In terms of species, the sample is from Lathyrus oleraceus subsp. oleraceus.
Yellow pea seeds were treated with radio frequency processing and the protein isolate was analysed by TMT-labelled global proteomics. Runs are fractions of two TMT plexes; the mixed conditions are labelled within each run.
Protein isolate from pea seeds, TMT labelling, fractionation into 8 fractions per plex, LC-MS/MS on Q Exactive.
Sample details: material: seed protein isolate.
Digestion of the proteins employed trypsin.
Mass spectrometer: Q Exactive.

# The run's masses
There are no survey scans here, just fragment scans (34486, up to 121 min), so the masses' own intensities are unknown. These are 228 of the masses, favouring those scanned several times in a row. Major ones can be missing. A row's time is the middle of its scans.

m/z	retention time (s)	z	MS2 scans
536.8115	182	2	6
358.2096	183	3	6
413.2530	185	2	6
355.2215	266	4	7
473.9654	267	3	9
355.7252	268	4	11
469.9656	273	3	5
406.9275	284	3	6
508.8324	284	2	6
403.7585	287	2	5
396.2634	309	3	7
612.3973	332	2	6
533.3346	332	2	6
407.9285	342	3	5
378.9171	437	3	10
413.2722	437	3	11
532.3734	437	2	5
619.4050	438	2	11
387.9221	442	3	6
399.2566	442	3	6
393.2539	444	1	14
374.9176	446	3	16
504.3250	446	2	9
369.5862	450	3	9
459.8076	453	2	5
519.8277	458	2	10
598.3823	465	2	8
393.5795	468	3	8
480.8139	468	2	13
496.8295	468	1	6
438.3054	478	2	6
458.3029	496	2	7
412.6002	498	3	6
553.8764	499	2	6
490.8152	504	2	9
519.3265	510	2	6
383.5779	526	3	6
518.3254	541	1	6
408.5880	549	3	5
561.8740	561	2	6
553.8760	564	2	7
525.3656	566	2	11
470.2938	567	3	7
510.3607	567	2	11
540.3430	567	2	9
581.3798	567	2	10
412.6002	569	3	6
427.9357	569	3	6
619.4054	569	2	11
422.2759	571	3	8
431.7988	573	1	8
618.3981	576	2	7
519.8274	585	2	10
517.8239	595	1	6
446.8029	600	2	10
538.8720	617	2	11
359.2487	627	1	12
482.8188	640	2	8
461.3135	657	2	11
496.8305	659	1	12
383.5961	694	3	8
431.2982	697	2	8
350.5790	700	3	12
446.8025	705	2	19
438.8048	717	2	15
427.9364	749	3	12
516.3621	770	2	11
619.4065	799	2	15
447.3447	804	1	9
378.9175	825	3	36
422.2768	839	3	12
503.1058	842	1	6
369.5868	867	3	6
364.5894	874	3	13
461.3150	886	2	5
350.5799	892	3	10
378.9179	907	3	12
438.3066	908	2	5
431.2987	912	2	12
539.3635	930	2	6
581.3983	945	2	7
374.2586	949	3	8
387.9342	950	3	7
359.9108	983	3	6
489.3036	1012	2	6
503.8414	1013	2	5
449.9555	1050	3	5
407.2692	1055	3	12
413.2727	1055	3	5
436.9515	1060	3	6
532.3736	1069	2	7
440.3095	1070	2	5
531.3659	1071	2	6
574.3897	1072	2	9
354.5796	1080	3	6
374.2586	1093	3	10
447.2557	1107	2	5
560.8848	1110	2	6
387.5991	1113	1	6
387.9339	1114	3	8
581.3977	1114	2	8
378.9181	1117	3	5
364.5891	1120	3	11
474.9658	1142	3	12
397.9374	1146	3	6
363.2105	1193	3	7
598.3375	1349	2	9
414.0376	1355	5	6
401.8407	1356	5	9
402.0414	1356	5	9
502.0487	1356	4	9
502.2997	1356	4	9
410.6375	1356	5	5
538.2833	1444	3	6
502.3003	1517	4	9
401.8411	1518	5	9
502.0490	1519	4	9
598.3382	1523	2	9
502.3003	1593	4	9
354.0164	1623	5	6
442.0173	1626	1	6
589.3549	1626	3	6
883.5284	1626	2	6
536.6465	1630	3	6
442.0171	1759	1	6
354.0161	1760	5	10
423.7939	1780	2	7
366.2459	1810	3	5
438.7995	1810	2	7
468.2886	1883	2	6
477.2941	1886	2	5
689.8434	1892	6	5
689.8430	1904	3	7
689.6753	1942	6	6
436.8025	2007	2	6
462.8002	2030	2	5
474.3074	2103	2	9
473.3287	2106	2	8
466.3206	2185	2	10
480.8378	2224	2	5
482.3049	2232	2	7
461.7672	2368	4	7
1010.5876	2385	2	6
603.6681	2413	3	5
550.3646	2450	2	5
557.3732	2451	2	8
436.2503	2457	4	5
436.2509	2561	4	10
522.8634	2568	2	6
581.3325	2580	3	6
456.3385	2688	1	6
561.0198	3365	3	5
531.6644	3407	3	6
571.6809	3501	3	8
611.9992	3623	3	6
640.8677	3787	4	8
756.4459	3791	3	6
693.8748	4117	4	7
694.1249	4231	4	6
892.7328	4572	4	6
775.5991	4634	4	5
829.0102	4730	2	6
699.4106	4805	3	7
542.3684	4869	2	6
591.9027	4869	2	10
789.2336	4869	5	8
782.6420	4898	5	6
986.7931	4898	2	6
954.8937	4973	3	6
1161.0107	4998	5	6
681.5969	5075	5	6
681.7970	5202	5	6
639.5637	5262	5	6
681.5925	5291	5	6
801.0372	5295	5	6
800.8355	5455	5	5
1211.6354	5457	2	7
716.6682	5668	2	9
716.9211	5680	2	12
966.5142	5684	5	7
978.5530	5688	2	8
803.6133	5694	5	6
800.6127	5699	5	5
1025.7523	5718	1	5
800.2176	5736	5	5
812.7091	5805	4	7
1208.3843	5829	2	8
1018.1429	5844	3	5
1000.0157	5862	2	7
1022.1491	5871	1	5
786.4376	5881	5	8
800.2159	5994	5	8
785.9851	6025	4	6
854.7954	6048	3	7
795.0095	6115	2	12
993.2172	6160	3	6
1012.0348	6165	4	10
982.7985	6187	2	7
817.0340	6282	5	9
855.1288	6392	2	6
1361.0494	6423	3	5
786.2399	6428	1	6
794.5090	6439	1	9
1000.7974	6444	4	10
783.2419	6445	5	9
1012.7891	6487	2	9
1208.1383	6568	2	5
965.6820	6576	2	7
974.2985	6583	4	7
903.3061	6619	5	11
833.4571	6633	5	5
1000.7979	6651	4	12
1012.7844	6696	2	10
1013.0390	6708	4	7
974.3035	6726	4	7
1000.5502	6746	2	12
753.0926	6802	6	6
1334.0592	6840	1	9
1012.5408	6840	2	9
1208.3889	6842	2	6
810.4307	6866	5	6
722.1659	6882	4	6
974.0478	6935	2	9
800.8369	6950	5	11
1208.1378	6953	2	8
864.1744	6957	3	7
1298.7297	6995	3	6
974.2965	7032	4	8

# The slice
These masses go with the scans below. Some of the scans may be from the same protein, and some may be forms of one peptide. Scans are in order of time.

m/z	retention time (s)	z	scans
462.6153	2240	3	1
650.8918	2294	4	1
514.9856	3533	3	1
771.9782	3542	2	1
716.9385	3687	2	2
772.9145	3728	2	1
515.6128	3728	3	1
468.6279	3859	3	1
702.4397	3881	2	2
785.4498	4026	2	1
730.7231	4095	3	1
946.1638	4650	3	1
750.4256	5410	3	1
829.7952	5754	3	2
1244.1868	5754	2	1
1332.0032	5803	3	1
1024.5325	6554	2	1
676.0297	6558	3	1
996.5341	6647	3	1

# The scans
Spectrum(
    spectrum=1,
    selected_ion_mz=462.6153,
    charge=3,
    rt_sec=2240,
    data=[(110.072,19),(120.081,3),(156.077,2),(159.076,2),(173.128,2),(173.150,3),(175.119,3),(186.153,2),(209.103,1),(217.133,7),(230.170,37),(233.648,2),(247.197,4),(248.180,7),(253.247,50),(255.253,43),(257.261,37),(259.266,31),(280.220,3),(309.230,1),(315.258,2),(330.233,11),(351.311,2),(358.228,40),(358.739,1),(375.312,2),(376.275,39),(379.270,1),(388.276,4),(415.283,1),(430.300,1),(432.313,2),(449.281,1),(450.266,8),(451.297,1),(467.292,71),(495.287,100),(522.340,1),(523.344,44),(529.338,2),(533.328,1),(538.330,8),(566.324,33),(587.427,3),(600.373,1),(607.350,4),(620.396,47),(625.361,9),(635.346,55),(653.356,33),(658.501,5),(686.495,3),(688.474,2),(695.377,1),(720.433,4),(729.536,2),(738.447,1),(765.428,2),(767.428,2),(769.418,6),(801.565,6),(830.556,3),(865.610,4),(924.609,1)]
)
Best match: [TMT6plex]-QHASIPFK[TMT6plex] 0.99
Protein: Protein disulfide-isomerase (KIW84_057702, A0A9D4X3V5)
Matched peaks:
110.072 → immonium H
120.081 → immonium F
159.076 → AS internal
209.103 → HA internal
230.170 → intact tag
330.233 → a_1
358.228 → b_1
376.275 → y_1
467.292 → a_2
495.287 → b_2
523.344 → y_2
538.330 → a_3
566.324 → b_3
620.396 → y_3
625.361 → a_4
635.346 → b_4-H2O
653.356 → b_4

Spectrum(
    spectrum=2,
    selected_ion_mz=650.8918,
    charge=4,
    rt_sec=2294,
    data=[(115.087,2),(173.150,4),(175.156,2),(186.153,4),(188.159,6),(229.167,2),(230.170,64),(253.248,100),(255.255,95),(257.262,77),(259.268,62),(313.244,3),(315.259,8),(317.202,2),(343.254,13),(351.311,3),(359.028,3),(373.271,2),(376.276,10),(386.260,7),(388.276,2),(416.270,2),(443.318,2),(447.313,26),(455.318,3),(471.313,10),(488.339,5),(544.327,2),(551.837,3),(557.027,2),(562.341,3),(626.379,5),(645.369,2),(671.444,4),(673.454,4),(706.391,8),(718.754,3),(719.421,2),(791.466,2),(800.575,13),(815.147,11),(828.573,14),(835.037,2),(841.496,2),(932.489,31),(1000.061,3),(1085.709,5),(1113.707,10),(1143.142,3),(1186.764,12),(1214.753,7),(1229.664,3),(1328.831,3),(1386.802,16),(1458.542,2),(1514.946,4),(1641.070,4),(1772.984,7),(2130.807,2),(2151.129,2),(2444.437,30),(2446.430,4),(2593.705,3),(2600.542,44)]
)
Best match: [TMT6plex]-LQK[TMT6plex]PTSTPK[TMT6plex]PEGSDAK[TMT6plex] 0.99
Protein: Protein disulfide-isomerase (KIW84_057702, A0A9D4X3V5)
Matched peaks:
230.170 → intact tag
315.259 → a_1
343.254 → b_1
376.276 → y_1
443.318 → a_2
447.313 → y_2
471.313 → b_2
544.327 → y_3-H2O
557.027 → b_9+++
562.341 → y_3
706.391 → y_5
718.754 → b_14+++
800.575 → a_3
828.573 → b_3
835.037 → b_9++
841.496 → PTSTPK[TMT6plex] internal
932.489 → y_7
1085.709 → a_6
1113.707 → b_6
1186.764 → a_7
1214.753 → b_7
1386.802 → y_9
1772.984 → y_13
2600.542 → precursor

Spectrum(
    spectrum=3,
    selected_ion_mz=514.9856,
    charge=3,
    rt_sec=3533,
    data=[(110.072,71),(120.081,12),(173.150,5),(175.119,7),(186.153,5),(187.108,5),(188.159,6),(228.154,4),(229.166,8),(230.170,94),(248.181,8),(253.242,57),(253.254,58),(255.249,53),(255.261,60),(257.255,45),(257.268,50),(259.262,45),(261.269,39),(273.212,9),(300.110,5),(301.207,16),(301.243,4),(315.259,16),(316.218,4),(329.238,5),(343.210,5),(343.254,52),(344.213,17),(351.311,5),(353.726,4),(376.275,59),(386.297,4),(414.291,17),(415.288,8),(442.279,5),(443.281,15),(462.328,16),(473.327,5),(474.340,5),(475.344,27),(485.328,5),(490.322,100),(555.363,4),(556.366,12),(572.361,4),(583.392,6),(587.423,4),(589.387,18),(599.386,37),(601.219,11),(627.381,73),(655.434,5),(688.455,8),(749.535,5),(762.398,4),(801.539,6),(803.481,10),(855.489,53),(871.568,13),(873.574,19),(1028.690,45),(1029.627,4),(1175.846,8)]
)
Best match: [TMT6plex]-LFHIDVNVK[TMT6plex] 0.99
Protein: Protein disulfide-isomerase (KIW84_057702, A0A9D4X3V5)
Matched peaks:
110.072 → immonium H
120.081 → immonium F
230.170 → intact tag
315.259 → a_1
343.254 → b_1
376.275 → y_1
462.328 → a_2
475.344 → y_2
490.322 → b_2
572.361 → y_3-NH3
589.387 → y_3
599.386 → a_3
627.381 → b_3
688.455 → y_4
803.481 → y_5
855.489 → b_5

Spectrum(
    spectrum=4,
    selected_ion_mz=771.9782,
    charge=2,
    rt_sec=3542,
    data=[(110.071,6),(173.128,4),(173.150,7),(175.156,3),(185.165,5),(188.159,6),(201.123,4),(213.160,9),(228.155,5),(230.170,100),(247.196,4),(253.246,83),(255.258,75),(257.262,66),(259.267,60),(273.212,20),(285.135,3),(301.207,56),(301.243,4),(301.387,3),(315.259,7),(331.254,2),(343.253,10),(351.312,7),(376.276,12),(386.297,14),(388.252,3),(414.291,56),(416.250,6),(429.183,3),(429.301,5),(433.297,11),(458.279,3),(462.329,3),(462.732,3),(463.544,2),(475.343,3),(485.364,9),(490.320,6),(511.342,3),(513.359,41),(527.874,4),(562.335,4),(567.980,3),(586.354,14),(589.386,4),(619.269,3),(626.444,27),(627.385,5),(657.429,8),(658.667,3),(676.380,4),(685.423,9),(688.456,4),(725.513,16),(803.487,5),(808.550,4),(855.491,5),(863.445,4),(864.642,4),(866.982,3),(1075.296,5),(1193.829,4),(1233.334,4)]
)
The same neutral mass as scan 3, at another charge and at about the same time. Recurring here: that scan's b_2, b_3, b_5, y_1, y_2, y_3, y_4 and y_5.
Best match: [TMT6plex]-LFHIDVNVK[TMT6plex] 0.90
Protein: Protein disulfide-isomerase (KIW84_057702, A0A9D4X3V5)
Matched peaks:
110.071 → immonium H
230.170 → intact tag
315.259 → a_1
343.253 → b_1
376.276 → y_1
462.329 → a_2
475.343 → y_2
490.320 → b_2
589.386 → y_3
627.385 → b_3
688.456 → y_4
803.487 → y_5
855.491 → b_5

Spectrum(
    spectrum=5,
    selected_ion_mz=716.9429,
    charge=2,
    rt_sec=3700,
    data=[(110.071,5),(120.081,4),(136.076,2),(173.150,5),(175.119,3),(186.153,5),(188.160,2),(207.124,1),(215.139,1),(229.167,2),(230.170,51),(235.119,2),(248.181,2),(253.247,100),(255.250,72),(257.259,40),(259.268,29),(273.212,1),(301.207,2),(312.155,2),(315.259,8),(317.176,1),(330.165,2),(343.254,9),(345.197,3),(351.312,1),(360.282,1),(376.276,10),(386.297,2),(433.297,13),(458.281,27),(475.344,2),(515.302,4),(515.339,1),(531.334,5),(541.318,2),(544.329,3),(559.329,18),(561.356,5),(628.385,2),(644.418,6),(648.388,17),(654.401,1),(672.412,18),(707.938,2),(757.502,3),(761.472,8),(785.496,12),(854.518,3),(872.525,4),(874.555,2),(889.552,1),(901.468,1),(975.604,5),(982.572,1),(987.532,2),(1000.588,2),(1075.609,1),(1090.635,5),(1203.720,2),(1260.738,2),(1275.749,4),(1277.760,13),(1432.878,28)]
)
Best match: [TMT6plex]-LDTLLSQGK[TMT6plex] 0.99
Protein: UTP--glucose-1-phosphate uridylyltransferase (KIW84_054109, A0A9D4WWS8)
Matched peaks:
230.170 → intact tag
312.155 → DTL-H2O internal
315.259 → a_1
330.165 → DTL internal
343.254 → b_1
376.276 → y_1
433.297 → y_2
458.281 → b_2
531.334 → a_3
541.318 → b_3-H2O
544.329 → y_3-NH3
559.329 → b_3
561.356 → y_3
644.418 → a_4
648.388 → y_4
654.401 → b_4-H2O
672.412 → b_4
707.938 → precursor-H2O++
757.502 → a_5
761.472 → y_5
785.496 → b_5
854.518 → b_6-H2O
872.525 → b_6
874.555 → y_6
975.604 → y_7
982.572 → b_7-H2O
1000.588 → b_7
1090.635 → y_8
1432.878 → precursor

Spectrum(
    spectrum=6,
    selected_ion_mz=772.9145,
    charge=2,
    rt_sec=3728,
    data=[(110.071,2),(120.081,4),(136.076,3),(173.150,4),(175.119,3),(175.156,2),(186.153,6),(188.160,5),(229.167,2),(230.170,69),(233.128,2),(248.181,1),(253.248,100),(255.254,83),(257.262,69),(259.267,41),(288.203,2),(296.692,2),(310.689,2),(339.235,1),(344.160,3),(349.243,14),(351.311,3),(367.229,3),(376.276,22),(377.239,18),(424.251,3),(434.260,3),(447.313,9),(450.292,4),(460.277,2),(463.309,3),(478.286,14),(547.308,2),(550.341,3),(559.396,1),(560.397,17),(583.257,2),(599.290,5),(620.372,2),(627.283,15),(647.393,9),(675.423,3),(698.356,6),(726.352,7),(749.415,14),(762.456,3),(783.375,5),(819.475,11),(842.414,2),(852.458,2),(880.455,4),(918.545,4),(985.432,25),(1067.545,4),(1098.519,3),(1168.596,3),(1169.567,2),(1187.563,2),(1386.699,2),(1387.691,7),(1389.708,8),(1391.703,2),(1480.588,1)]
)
Best match: [+229.1629]-FTC[+45.9877]VGSDLAK[+229.1629] 0.90
Protein: DUF985 domain-containing protein (KIW84_040664, A0A9D4X603)
Matched peaks:
120.081 → immonium F
230.170 → intact tag
349.243 → a_1
376.276 → y_1
377.239 → b_1
447.313 → y_2
450.292 → a_2
460.277 → b_2-H2O
478.286 → b_2
560.397 → y_3
599.290 → a_3
627.283 → b_3
675.423 → y_4
698.356 → a_4
726.352 → b_4
762.456 → y_5
783.375 → b_5
819.475 → y_6
918.545 → y_7
985.432 → b_7
1067.545 → y_8
1098.519 → b_8
1168.596 → y_9

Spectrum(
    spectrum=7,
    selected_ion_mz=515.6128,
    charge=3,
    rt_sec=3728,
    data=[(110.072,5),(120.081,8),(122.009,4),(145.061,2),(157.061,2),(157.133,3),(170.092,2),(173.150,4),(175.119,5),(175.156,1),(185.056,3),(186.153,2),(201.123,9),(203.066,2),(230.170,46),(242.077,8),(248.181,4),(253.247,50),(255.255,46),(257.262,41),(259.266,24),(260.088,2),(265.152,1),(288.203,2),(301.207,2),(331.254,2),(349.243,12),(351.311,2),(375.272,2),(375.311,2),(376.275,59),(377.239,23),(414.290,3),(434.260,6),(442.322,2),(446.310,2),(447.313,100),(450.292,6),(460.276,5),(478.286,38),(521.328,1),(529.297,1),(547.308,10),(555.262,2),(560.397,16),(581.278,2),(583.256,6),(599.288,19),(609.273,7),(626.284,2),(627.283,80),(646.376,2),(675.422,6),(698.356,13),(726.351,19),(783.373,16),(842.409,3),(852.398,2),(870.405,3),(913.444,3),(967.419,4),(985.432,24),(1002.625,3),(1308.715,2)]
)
The same neutral mass as scan 6, at another charge and at about the same time. The peaks in common include scan 6's b_3, b_4, b_5, b_7, y_1, y_2, y_3 and y_4.
Best match: [+229.1629]-FTC[+45.9877]VGSDLAK[+229.1629] 0.90
Protein: DUF985 domain-containing protein (KIW84_040664, A0A9D4X603)
Matched peaks:
120.081 → immonium F
145.061 → GS internal
185.056 → SD-H2O internal
203.066 → SD internal
230.170 → intact tag
242.077 → GSD-H2O internal
260.088 → GSD internal
349.243 → a_1
376.275 → y_1
377.239 → b_1
447.313 → y_2
450.292 → a_2
460.276 → b_2-H2O
478.286 → b_2
560.397 → y_3
599.288 → a_3
609.273 → b_3-H2O
627.283 → b_3
675.422 → y_4
698.356 → a_4
726.351 → b_4
783.373 → b_5
842.409 → a_6
852.398 → b_6-H2O
870.405 → b_6
967.419 → b_7-H2O
985.432 → b_7

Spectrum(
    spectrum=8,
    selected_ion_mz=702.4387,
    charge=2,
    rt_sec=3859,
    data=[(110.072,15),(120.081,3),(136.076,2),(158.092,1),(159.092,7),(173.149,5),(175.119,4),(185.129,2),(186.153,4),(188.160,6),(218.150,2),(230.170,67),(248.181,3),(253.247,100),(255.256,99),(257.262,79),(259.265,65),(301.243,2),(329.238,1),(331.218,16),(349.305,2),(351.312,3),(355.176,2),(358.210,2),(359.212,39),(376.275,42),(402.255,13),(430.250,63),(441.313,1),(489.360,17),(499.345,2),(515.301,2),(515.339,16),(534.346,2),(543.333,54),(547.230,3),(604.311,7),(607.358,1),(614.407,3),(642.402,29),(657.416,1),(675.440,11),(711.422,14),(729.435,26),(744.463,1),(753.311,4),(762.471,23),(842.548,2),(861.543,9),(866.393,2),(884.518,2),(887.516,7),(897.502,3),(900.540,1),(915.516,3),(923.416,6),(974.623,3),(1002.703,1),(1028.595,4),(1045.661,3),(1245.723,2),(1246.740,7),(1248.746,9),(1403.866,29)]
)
Best match: [TMT6plex]-EAIVSWIK[TMT6plex] 0.99
Protein: Protein disulfide-isomerase (KIW84_057702, A0A9D4X3V5)
Matched peaks:
159.092 → immonium W
185.129 → AI internal
230.170 → intact tag
331.218 → a_1
359.212 → b_1
376.275 → y_1
402.255 → a_2
430.250 → b_2
489.360 → y_2
515.339 → a_3
543.333 → b_3
614.407 → a_4
642.402 → b_4
675.440 → y_3
711.422 → b_5-H2O
729.435 → b_5
744.463 → y_4-H2O
762.471 → y_4
861.543 → y_5
887.516 → a_6
897.502 → b_6-H2O
915.516 → b_6
974.623 → y_6
1028.595 → b_7
1045.661 → y_7
1403.866 → precursor

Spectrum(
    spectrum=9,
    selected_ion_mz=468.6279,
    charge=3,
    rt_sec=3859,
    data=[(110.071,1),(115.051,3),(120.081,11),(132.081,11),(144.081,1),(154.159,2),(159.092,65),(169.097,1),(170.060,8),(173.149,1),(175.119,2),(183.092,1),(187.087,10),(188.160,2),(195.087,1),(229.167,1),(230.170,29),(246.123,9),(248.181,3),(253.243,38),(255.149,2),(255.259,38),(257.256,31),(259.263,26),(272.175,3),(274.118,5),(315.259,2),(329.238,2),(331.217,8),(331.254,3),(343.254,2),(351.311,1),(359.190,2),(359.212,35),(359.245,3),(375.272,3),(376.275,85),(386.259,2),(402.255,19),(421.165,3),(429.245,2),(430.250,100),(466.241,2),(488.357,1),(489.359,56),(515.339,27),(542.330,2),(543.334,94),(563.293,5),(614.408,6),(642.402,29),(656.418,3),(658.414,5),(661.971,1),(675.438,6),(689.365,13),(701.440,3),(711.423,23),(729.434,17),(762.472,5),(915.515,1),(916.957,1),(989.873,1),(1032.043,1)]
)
Same neutral mass as scan 8, at another charge and at about the same time. Shared peaks include that scan's b_3, b_4, b_5, b_6, y_1, y_2, y_3 and y_4.
Best match: [TMT6plex]-EAIVSWIK[TMT6plex] 0.99
Protein: Protein disulfide-isomerase (KIW84_057702, A0A9D4X3V5)
Matched peaks:
159.092 → immonium W
230.170 → intact tag
246.123 → SW-CO internal
274.118 → SW internal
331.217 → a_1
359.212 → b_1
359.245 → y_1-NH3
376.275 → y_1
402.255 → a_2
430.250 → b_2
489.359 → y_2
515.339 → a_3
543.334 → b_3
614.408 → a_4
642.402 → b_4
658.414 → y_3-NH3
675.438 → y_3
701.440 → a_5
711.423 → b_5-H2O
729.434 → b_5
762.472 → y_4
915.515 → b_6

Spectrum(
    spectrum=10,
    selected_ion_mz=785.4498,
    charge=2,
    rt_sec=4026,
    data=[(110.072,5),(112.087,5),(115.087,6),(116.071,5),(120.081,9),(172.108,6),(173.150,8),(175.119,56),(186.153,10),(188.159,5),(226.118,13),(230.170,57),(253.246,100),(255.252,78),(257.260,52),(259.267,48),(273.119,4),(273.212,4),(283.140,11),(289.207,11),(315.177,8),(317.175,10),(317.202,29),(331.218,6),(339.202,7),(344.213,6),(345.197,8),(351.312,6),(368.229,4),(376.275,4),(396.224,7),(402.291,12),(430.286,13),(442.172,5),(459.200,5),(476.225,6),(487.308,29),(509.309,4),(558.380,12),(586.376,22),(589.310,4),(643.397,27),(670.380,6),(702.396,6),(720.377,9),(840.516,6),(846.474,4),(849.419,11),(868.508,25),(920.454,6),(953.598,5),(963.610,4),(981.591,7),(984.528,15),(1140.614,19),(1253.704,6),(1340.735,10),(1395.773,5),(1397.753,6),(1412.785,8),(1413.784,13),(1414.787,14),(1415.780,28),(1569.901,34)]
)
Best match: [TMT6plex]-SIGVGPQLIWDR 0.99
Protein: Citrate synthase (KIW84_013593, A0A9D5GYC5)
Matched peaks:
112.087 → immonium R-NH3
175.119 → y_1
230.170 → intact tag
273.119 → y_2-NH3
283.140 → GPQ internal
289.207 → a_1
317.202 → b_1
339.202 → PQL internal
396.224 → GPQL internal
402.291 → a_2
430.286 → b_2
459.200 → y_3-NH3
476.225 → y_3
487.308 → b_3
558.380 → a_4
586.376 → b_4
589.310 → y_4
643.397 → b_5
702.396 → y_5
840.516 → a_7
868.508 → b_7
953.598 → a_8
981.591 → b_8
984.528 → y_8
1140.614 → y_10
1253.704 → y_11
1395.773 → b_11
1569.901 → precursor

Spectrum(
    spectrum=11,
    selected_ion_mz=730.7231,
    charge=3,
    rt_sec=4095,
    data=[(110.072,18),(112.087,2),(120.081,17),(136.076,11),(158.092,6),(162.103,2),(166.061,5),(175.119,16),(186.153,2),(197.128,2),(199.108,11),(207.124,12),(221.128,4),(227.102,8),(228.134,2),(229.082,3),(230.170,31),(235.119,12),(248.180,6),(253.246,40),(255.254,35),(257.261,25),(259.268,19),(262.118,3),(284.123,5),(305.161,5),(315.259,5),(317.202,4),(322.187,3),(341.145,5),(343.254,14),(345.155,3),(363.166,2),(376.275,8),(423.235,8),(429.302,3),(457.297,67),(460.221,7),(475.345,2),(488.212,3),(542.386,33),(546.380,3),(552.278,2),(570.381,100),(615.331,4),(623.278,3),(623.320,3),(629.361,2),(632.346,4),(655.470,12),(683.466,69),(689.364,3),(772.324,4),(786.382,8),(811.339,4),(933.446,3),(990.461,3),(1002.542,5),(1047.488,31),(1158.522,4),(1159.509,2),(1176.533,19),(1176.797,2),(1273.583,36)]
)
Best match: [TMT6plex]-LNLLPHPEGGFYAETFR 0.99
Protein: DUF985 domain-containing protein (KIW84_040664, A0A9D4X603)
Matched peaks:
110.072 → immonium H
112.087 → immonium R-NH3
120.081 → immonium F
136.076 → immonium Y
158.092 → y_1-NH3
175.119 → y_1
199.108 → PE-CO internal
207.124 → PH-CO internal
227.102 → PE internal
228.134 → NL internal
230.170 → intact tag
235.119 → PH internal
262.118 → GGF internal
284.123 → PEG internal
305.161 → y_2-NH3
315.259 → a_1
322.187 → y_2
341.145 → PEGG internal
343.254 → b_1
423.235 → y_3
429.302 → a_2
457.297 → b_2
488.212 → PEGGF internal
542.386 → a_3
552.278 → y_4
570.381 → b_3
623.320 → y_5
629.361 → b_10++
655.470 → a_4
683.466 → b_4
786.382 → y_6
933.446 → y_7
990.461 → y_8
1047.488 → y_9
1158.522 → y_10-H2O
1159.509 → y_10-NH3
1176.533 → y_10
1273.583 → y_11

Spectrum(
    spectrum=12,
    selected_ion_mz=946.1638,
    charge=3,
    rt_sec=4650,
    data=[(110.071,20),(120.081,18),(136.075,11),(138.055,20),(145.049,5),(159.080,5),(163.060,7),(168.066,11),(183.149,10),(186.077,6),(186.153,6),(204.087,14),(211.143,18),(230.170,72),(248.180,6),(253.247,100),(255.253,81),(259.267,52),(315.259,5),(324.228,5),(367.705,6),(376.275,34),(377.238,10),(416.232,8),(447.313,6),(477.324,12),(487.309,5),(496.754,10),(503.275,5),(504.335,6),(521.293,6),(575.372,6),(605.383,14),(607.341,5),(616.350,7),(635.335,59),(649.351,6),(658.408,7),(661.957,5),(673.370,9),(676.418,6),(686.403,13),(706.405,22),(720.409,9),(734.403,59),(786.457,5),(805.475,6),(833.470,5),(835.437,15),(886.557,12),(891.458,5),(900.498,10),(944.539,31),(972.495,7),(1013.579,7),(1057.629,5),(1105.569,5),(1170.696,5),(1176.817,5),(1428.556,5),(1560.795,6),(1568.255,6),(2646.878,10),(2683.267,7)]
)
Best match: [TMT6plex]-FGSNVPLLLMNSFNTHDDTQK[TMT6plex] 0.99
Protein: UTP--glucose-1-phosphate uridylyltransferase (KIW84_054109, A0A9D4WWS8)
Matched peaks:
110.071 → immonium H
120.081 → immonium F
230.170 → intact tag
324.228 → PLL internal
376.275 → y_1
377.238 → b_1
487.309 → y_2-NH3
504.335 → y_2
521.293 → b_3
605.383 → y_3
607.341 → a_4
635.335 → b_4
706.405 → a_5
720.409 → y_4
734.403 → b_5
835.437 → y_5
944.539 → b_7
972.495 → y_6
1057.629 → b_8

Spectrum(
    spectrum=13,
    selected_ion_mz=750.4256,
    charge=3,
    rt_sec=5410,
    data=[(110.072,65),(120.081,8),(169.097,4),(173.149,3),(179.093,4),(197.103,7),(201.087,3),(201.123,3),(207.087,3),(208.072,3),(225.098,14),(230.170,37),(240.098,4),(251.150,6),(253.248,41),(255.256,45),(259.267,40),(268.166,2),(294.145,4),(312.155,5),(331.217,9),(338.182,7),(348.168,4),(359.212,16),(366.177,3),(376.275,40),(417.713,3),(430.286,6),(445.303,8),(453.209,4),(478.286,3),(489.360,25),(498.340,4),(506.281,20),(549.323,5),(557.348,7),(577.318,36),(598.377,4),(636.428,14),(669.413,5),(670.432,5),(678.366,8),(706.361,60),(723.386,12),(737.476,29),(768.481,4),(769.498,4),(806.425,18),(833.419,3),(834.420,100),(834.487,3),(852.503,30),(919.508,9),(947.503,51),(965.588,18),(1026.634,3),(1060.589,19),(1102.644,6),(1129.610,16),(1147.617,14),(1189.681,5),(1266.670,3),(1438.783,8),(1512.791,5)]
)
Best match: [TMT6plex]-EFAEQLLSHLDTFLK[TMT6plex] 0.99
Protein: glutathione transferase (GST, Q76KW1)
Matched peaks:
110.072 → immonium H
120.081 → immonium F
197.103 → SH-CO internal
201.087 → AE internal
201.123 → LS internal
207.087 → SH-H2O internal
225.098 → SH internal
230.170 → intact tag
251.150 → HL internal
331.217 → a_1
338.182 → LSH internal
359.212 → b_1
366.177 → HLD internal
376.275 → y_1
453.209 → SHLD internal
478.286 → a_2
489.360 → y_2
506.281 → b_2
549.323 → a_3
577.318 → b_3
636.428 → y_3
678.366 → a_4
706.361 → b_4
737.476 → y_4
806.425 → a_5
834.420 → b_5
834.487 → y_5-H2O
852.503 → y_5
919.508 → a_6
947.503 → b_6
965.588 → y_6
1060.589 → b_7
1102.644 → y_7
1129.610 → b_8-H2O
1147.617 → b_8
1189.681 → y_8
1266.670 → b_9-H2O
1512.791 → b_11

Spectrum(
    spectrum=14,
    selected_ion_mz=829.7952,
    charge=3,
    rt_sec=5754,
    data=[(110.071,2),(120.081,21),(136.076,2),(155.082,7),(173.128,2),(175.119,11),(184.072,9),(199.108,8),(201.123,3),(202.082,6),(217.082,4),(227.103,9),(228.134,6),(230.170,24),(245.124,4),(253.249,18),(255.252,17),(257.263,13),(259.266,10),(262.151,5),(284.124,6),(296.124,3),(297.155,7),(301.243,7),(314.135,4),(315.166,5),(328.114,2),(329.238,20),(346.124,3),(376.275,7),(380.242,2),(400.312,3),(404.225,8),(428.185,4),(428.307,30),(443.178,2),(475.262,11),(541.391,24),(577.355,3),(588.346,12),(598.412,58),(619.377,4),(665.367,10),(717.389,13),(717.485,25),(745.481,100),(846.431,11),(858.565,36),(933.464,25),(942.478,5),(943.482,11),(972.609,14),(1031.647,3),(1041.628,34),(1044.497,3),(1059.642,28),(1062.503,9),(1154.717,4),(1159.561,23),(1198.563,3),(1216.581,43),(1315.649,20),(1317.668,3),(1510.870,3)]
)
Best match: [TMT6plex]-VVLGFLNSLVGPESEELAAASR 0.99
Protein: Protein disulfide-isomerase (KIW84_057702, A0A9D4X3V5)
Matched peaks:
120.081 → immonium F
155.082 → GP internal
173.128 → SL-CO internal
175.119 → y_1
184.072 → NS-H2O internal
199.108 → PE-CO internal
201.123 → SL internal
202.082 → NS internal
217.082 → ES internal
227.103 → PE internal
228.134 → LN internal
230.170 → intact tag
245.124 → y_2-NH3
262.151 → y_2
284.124 → GPE internal
296.124 → PES-H2O internal
297.155 → LNS-H2O internal
301.243 → a_1
314.135 → PES internal
315.166 → LNS internal
328.114 → ESE-H2O internal
329.238 → b_1
346.124 → ESE internal
400.312 → a_2
404.225 → y_4
428.307 → b_2
443.178 → PESE internal
475.262 → y_5
541.391 → b_3
588.346 → y_6
598.412 → b_4
717.389 → y_7
717.485 → a_5
745.481 → b_5
846.431 → y_8
858.565 → b_6
933.464 → y_9
972.609 → b_7
1031.647 → a_8
1041.628 → b_8-H2O
1044.497 → y_10-H2O
1059.642 → b_8
1062.503 → y_10
1154.717 → b_9-H2O
1159.561 → y_11
1198.563 → y_12-H2O
1216.581 → y_12
1315.649 → y_13

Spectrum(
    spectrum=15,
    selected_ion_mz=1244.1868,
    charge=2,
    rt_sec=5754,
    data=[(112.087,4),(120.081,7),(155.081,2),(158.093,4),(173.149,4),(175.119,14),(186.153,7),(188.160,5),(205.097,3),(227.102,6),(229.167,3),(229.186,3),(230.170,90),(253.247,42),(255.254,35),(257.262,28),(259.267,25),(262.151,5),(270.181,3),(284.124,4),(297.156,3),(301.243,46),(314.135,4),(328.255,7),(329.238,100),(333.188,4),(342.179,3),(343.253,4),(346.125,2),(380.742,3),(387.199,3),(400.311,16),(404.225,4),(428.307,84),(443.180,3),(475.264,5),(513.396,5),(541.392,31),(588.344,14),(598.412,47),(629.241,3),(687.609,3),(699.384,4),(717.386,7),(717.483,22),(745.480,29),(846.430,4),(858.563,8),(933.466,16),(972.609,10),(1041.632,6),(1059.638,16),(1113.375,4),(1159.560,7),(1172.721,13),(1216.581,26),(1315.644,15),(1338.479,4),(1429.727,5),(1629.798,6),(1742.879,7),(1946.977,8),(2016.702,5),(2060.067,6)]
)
The same neutral mass as scan 14, at another charge and at about the same time. Recurring here: scan 14's y_5, y_6, y_7, y_8, y_9, y_11, y_12 and y_13.
Best match: [TMT6plex]-VVLGFLNSLVGPESEELAAASR 0.99
Protein: Protein disulfide-isomerase (KIW84_057702, A0A9D4X3V5)
Matched peaks:
112.087 → immonium R-NH3
120.081 → immonium F
155.081 → GP internal
158.093 → y_1-NH3
175.119 → y_1
205.097 → GF internal
227.102 → PE internal
230.170 → intact tag
262.151 → y_2
270.181 → VLG internal
284.124 → GPE internal
301.243 → a_1
314.135 → PES internal
329.238 → b_1
333.188 → y_3
346.125 → ESE internal
387.199 → y_4-NH3
400.311 → a_2
404.225 → y_4
428.307 → b_2
443.180 → PESE internal
475.264 → y_5
513.396 → a_3
541.392 → b_3
588.344 → y_6
598.412 → b_4
699.384 → y_7-H2O
717.386 → y_7
717.483 → a_5
745.480 → b_5
846.430 → y_8
858.563 → b_6
933.466 → y_9
972.609 → b_7
1041.632 → b_8-H2O
1059.638 → b_8
1159.560 → y_11
1172.721 → b_9
1216.581 → y_12
1315.644 → y_13
1629.798 → y_16
1742.879 → y_17
1946.977 → y_19
2060.067 → y_20

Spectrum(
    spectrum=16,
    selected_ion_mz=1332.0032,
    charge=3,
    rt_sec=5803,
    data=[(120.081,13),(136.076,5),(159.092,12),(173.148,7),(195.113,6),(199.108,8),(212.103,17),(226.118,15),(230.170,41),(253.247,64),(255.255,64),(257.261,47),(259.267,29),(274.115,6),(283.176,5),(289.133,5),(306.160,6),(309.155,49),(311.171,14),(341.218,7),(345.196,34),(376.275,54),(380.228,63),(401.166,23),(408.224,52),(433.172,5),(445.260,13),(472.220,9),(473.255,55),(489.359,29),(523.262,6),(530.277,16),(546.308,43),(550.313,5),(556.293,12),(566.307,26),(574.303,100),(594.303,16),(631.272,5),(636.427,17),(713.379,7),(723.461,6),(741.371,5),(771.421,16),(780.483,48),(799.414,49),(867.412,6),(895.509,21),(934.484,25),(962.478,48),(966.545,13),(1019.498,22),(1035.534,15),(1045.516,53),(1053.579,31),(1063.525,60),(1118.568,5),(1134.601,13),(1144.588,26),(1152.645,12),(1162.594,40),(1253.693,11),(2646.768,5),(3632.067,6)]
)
Best match: [TMT6plex]-DQTPQYTVPPNVWFGSFPTSDFTVSADGSFLK[TMT6plex] 0.99
Protein: DUF985 domain-containing protein (KIW84_040664, A0A9D4X603)
Matched peaks:
120.081 → immonium F
136.076 → immonium Y
159.092 → immonium W
195.113 → PP internal
199.108 → TP internal
212.103 → PN internal
226.118 → PQ internal
230.170 → intact tag
309.155 → PPN internal
311.171 → PNV internal
345.196 → b_1
376.275 → y_1
401.166 → PTSD internal
408.224 → VPPN internal
445.260 → a_2
473.255 → b_2
489.359 → y_2
546.308 → a_3
556.293 → b_3-H2O
574.303 → b_3
594.303 → PPNVW internal
636.427 → y_3
723.461 → y_4
741.371 → PPNVWF internal
771.421 → a_5
780.483 → y_5
799.414 → b_5
895.509 → y_6
934.484 → a_6
962.478 → b_6
966.545 → y_7
1035.534 → a_7
1045.516 → b_7-H2O
1053.579 → y_8
1063.525 → b_7
1134.601 → a_8
1144.588 → b_8-H2O
1152.645 → y_9
1162.594 → b_8
1253.693 → y_10

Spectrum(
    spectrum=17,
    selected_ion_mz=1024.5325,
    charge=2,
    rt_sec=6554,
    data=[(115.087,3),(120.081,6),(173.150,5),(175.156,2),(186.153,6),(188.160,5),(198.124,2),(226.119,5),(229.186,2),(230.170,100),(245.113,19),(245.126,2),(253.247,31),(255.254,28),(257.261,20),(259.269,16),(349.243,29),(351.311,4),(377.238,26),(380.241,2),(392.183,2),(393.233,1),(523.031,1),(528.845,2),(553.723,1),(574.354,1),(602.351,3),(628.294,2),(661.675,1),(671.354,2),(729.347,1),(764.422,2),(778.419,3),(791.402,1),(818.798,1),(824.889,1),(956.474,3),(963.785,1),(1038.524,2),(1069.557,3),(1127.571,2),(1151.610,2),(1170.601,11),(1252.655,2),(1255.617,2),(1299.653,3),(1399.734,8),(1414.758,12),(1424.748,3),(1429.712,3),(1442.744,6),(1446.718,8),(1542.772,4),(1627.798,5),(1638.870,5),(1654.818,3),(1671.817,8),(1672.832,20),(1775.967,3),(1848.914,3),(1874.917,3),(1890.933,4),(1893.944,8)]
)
Best match: no confident match

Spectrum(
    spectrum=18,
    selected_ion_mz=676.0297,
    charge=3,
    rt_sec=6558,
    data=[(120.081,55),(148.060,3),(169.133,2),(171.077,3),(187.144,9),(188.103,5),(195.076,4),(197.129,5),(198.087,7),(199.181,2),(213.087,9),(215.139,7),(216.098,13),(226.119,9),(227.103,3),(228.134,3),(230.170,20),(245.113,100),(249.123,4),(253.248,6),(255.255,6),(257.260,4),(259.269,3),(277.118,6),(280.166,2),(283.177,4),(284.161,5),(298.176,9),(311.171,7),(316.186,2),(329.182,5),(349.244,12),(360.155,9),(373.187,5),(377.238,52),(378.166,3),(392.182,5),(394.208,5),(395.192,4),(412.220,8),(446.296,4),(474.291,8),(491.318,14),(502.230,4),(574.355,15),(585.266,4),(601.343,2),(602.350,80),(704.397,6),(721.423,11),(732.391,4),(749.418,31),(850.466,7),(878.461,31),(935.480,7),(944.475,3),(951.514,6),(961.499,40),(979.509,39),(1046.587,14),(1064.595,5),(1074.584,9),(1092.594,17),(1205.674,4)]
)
Best match: [TMT6plex]-FPQFETLINTLTFPE 0.99
Protein: DUF985 domain-containing protein (KIW84_040664, A0A9D4X603)
Matched peaks:
120.081 → immonium F
148.060 → y_1
187.144 → TL-CO internal
188.103 → NT-CO internal
197.129 → TL-H2O internal
198.087 → NT-H2O internal
215.139 → TL internal
216.098 → NT internal
226.119 → PQ internal
227.103 → y_2-H2O
228.134 → IN internal
230.170 → intact tag
245.113 → y_2
249.123 → TF internal
277.118 → FE internal
298.176 → TLT-H2O internal
311.171 → INT-H2O internal
316.186 → TLT internal
329.182 → INT internal
349.244 → a_1
360.155 → FET-H2O internal
373.187 → PQF internal
377.238 → b_1
378.166 → FET internal
392.182 → y_3
446.296 → a_2
474.291 → b_2
502.230 → PQFE internal
574.355 → a_3
602.350 → b_3
721.423 → a_4
732.391 → b_4-NH3
749.418 → b_4
850.466 → a_5
878.461 → b_5
951.514 → a_6
961.499 → b_6-H2O
979.509 → b_6
1064.595 → a_7
1074.584 → b_7-H2O
1092.594 → b_7
1205.674 → b_8

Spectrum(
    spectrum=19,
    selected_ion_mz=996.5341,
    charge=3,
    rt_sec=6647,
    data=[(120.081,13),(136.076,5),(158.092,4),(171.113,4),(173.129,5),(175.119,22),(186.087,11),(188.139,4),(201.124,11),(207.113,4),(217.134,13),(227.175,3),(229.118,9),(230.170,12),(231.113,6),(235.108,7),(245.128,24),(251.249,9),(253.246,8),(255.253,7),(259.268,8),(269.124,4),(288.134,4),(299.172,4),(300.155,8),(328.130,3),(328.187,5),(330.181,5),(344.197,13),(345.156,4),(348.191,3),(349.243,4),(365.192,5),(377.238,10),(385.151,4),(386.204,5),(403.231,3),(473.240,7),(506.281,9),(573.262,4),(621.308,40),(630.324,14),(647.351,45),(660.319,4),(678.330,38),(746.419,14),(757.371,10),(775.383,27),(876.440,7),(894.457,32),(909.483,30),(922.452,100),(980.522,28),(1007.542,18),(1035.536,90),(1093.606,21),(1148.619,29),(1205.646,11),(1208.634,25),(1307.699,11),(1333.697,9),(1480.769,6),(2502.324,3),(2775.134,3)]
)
Best match: [TMT6plex]-FEDGPFLLGQFSLVDIAYVPFVER 0.99
Protein: glutathione transferase (GST, Q76KW1)
Matched peaks:
120.081 → immonium F
136.076 → immonium Y
158.092 → y_1-NH3
171.113 → LG internal
173.129 → SL-CO internal
175.119 → y_1
186.087 → GQ internal
201.124 → SL internal
207.113 → FS-CO internal
217.134 → PF-CO internal
227.175 → LL internal
229.118 → DI internal
230.170 → intact tag
235.108 → FS internal
245.128 → PF internal
299.172 → LGQ internal
300.155 → DIA internal
328.187 → LVD internal
330.181 → FSL-H2O internal
344.197 → VPF internal
348.191 → FSL internal
349.243 → a_1
377.238 → b_1
386.204 → y_3-NH3
403.231 → y_3
473.240 → PFVE internal
506.281 → b_2
621.308 → b_3
630.324 → y_5-NH3
647.351 → y_5
660.319 → b_4-H2O
678.330 → b_4
746.419 → y_6
757.371 → b_5-H2O
775.383 → b_5
894.457 → a_6
909.483 → y_7
922.452 → b_6
980.522 → y_8
1007.542 → a_7
1035.536 → b_7
1093.606 → y_9
1148.619 → b_8
1205.646 → b_9
1208.634 → y_10
1307.699 → y_11
1333.697 → b_10
1480.769 → b_11

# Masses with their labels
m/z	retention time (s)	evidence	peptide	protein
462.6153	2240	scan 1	[TMT6plex]-QHASIPFK[TMT6plex]	Protein disulfide-isomerase (A0A9D4X3V5)
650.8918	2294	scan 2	[TMT6plex]-LQK[TMT6plex]PTSTPK[TMT6plex]PEGSDAK[TMT6plex]	Protein disulfide-isomerase (A0A9D4X3V5)
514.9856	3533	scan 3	[TMT6plex]-LFHIDVNVK[TMT6plex]	Protein disulfide-isomerase (A0A9D4X3V5)
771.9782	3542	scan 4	[TMT6plex]-LFHIDVNVK[TMT6plex]	Protein disulfide-isomerase (A0A9D4X3V5)
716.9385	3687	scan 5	[TMT6plex]-LDTLLSQGK[TMT6plex]	UTP--glucose-1-phosphate uridylyltransferase (A0A9D4WWS8)
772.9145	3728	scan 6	[+229.1629]-FTC[+45.9877]VGSDLAK[+229.1629]	DUF985 domain-containing protein (A0A9D4X603)
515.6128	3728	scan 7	[+229.1629]-FTC[+45.9877]VGSDLAK[+229.1629]	DUF985 domain-containing protein (A0A9D4X603)
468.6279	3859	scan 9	[TMT6plex]-EAIVSWIK[TMT6plex]	Protein disulfide-isomerase (A0A9D4X3V5)
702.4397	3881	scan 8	[TMT6plex]-EAIVSWIK[TMT6plex]	Protein disulfide-isomerase (A0A9D4X3V5)
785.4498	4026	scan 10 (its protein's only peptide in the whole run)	[TMT6plex]-SIGVGPQLIWDR	Citrate synthase (A0A9D5GYC5) (rests on one peptide)
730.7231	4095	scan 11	[TMT6plex]-LNLLPHPEGGFYAETFR	DUF985 domain-containing protein (A0A9D4X603)
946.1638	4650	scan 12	[TMT6plex]-FGSNVPLLLMNSFNTHDDTQK[TMT6plex]	UTP--glucose-1-phosphate uridylyltransferase (A0A9D4WWS8)
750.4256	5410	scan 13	[TMT6plex]-EFAEQLLSHLDTFLK[TMT6plex]	GST
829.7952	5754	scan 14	[TMT6plex]-VVLGFLNSLVGPESEELAAASR	Protein disulfide-isomerase (A0A9D4X3V5)
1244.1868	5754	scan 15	[TMT6plex]-VVLGFLNSLVGPESEELAAASR	Protein disulfide-isomerase (A0A9D4X3V5)
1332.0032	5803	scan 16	[TMT6plex]-DQTPQYTVPPNVWFGSFPTSDFTVSADGSFLK[TMT6plex]	DUF985 domain-containing protein (A0A9D4X603)
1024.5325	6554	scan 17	no label	-
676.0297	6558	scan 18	[TMT6plex]-FPQFETLINTLTFPE	DUF985 domain-containing protein (A0A9D4X603)
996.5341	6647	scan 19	[TMT6plex]-FEDGPFLLGQFSLVDIAYVPFVER	GST

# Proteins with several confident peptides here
- Scans 1, 2, 3, 4, 8, 9, 14 and 15: 5 peptides of Protein disulfide-isomerase (KIW84_057702, A0A9D4X3V5). These scans cover residues 173-180, 206-227, 245-253 and 523-546 of its 568 residues.
- Scans 5 and 12: 2 peptides of UTP--glucose-1-phosphate uridylyltransferase (KIW84_054109, A0A9D4WWS8). These scans cover residues 131-151 and 211-219 of its 475 residues.
- Scans 6, 7, 11, 16 and 18: 4 peptides of DUF985 domain-containing protein (KIW84_040664, A0A9D4X603). These scans cover residues 12-28, 96-137 and 175-189 of its 189 residues.
- Scans 13 and 19: 2 peptides of glutathione transferase (GST, Q76KW1). These scans cover residues 114-128 and 156-179 of its 234 residues.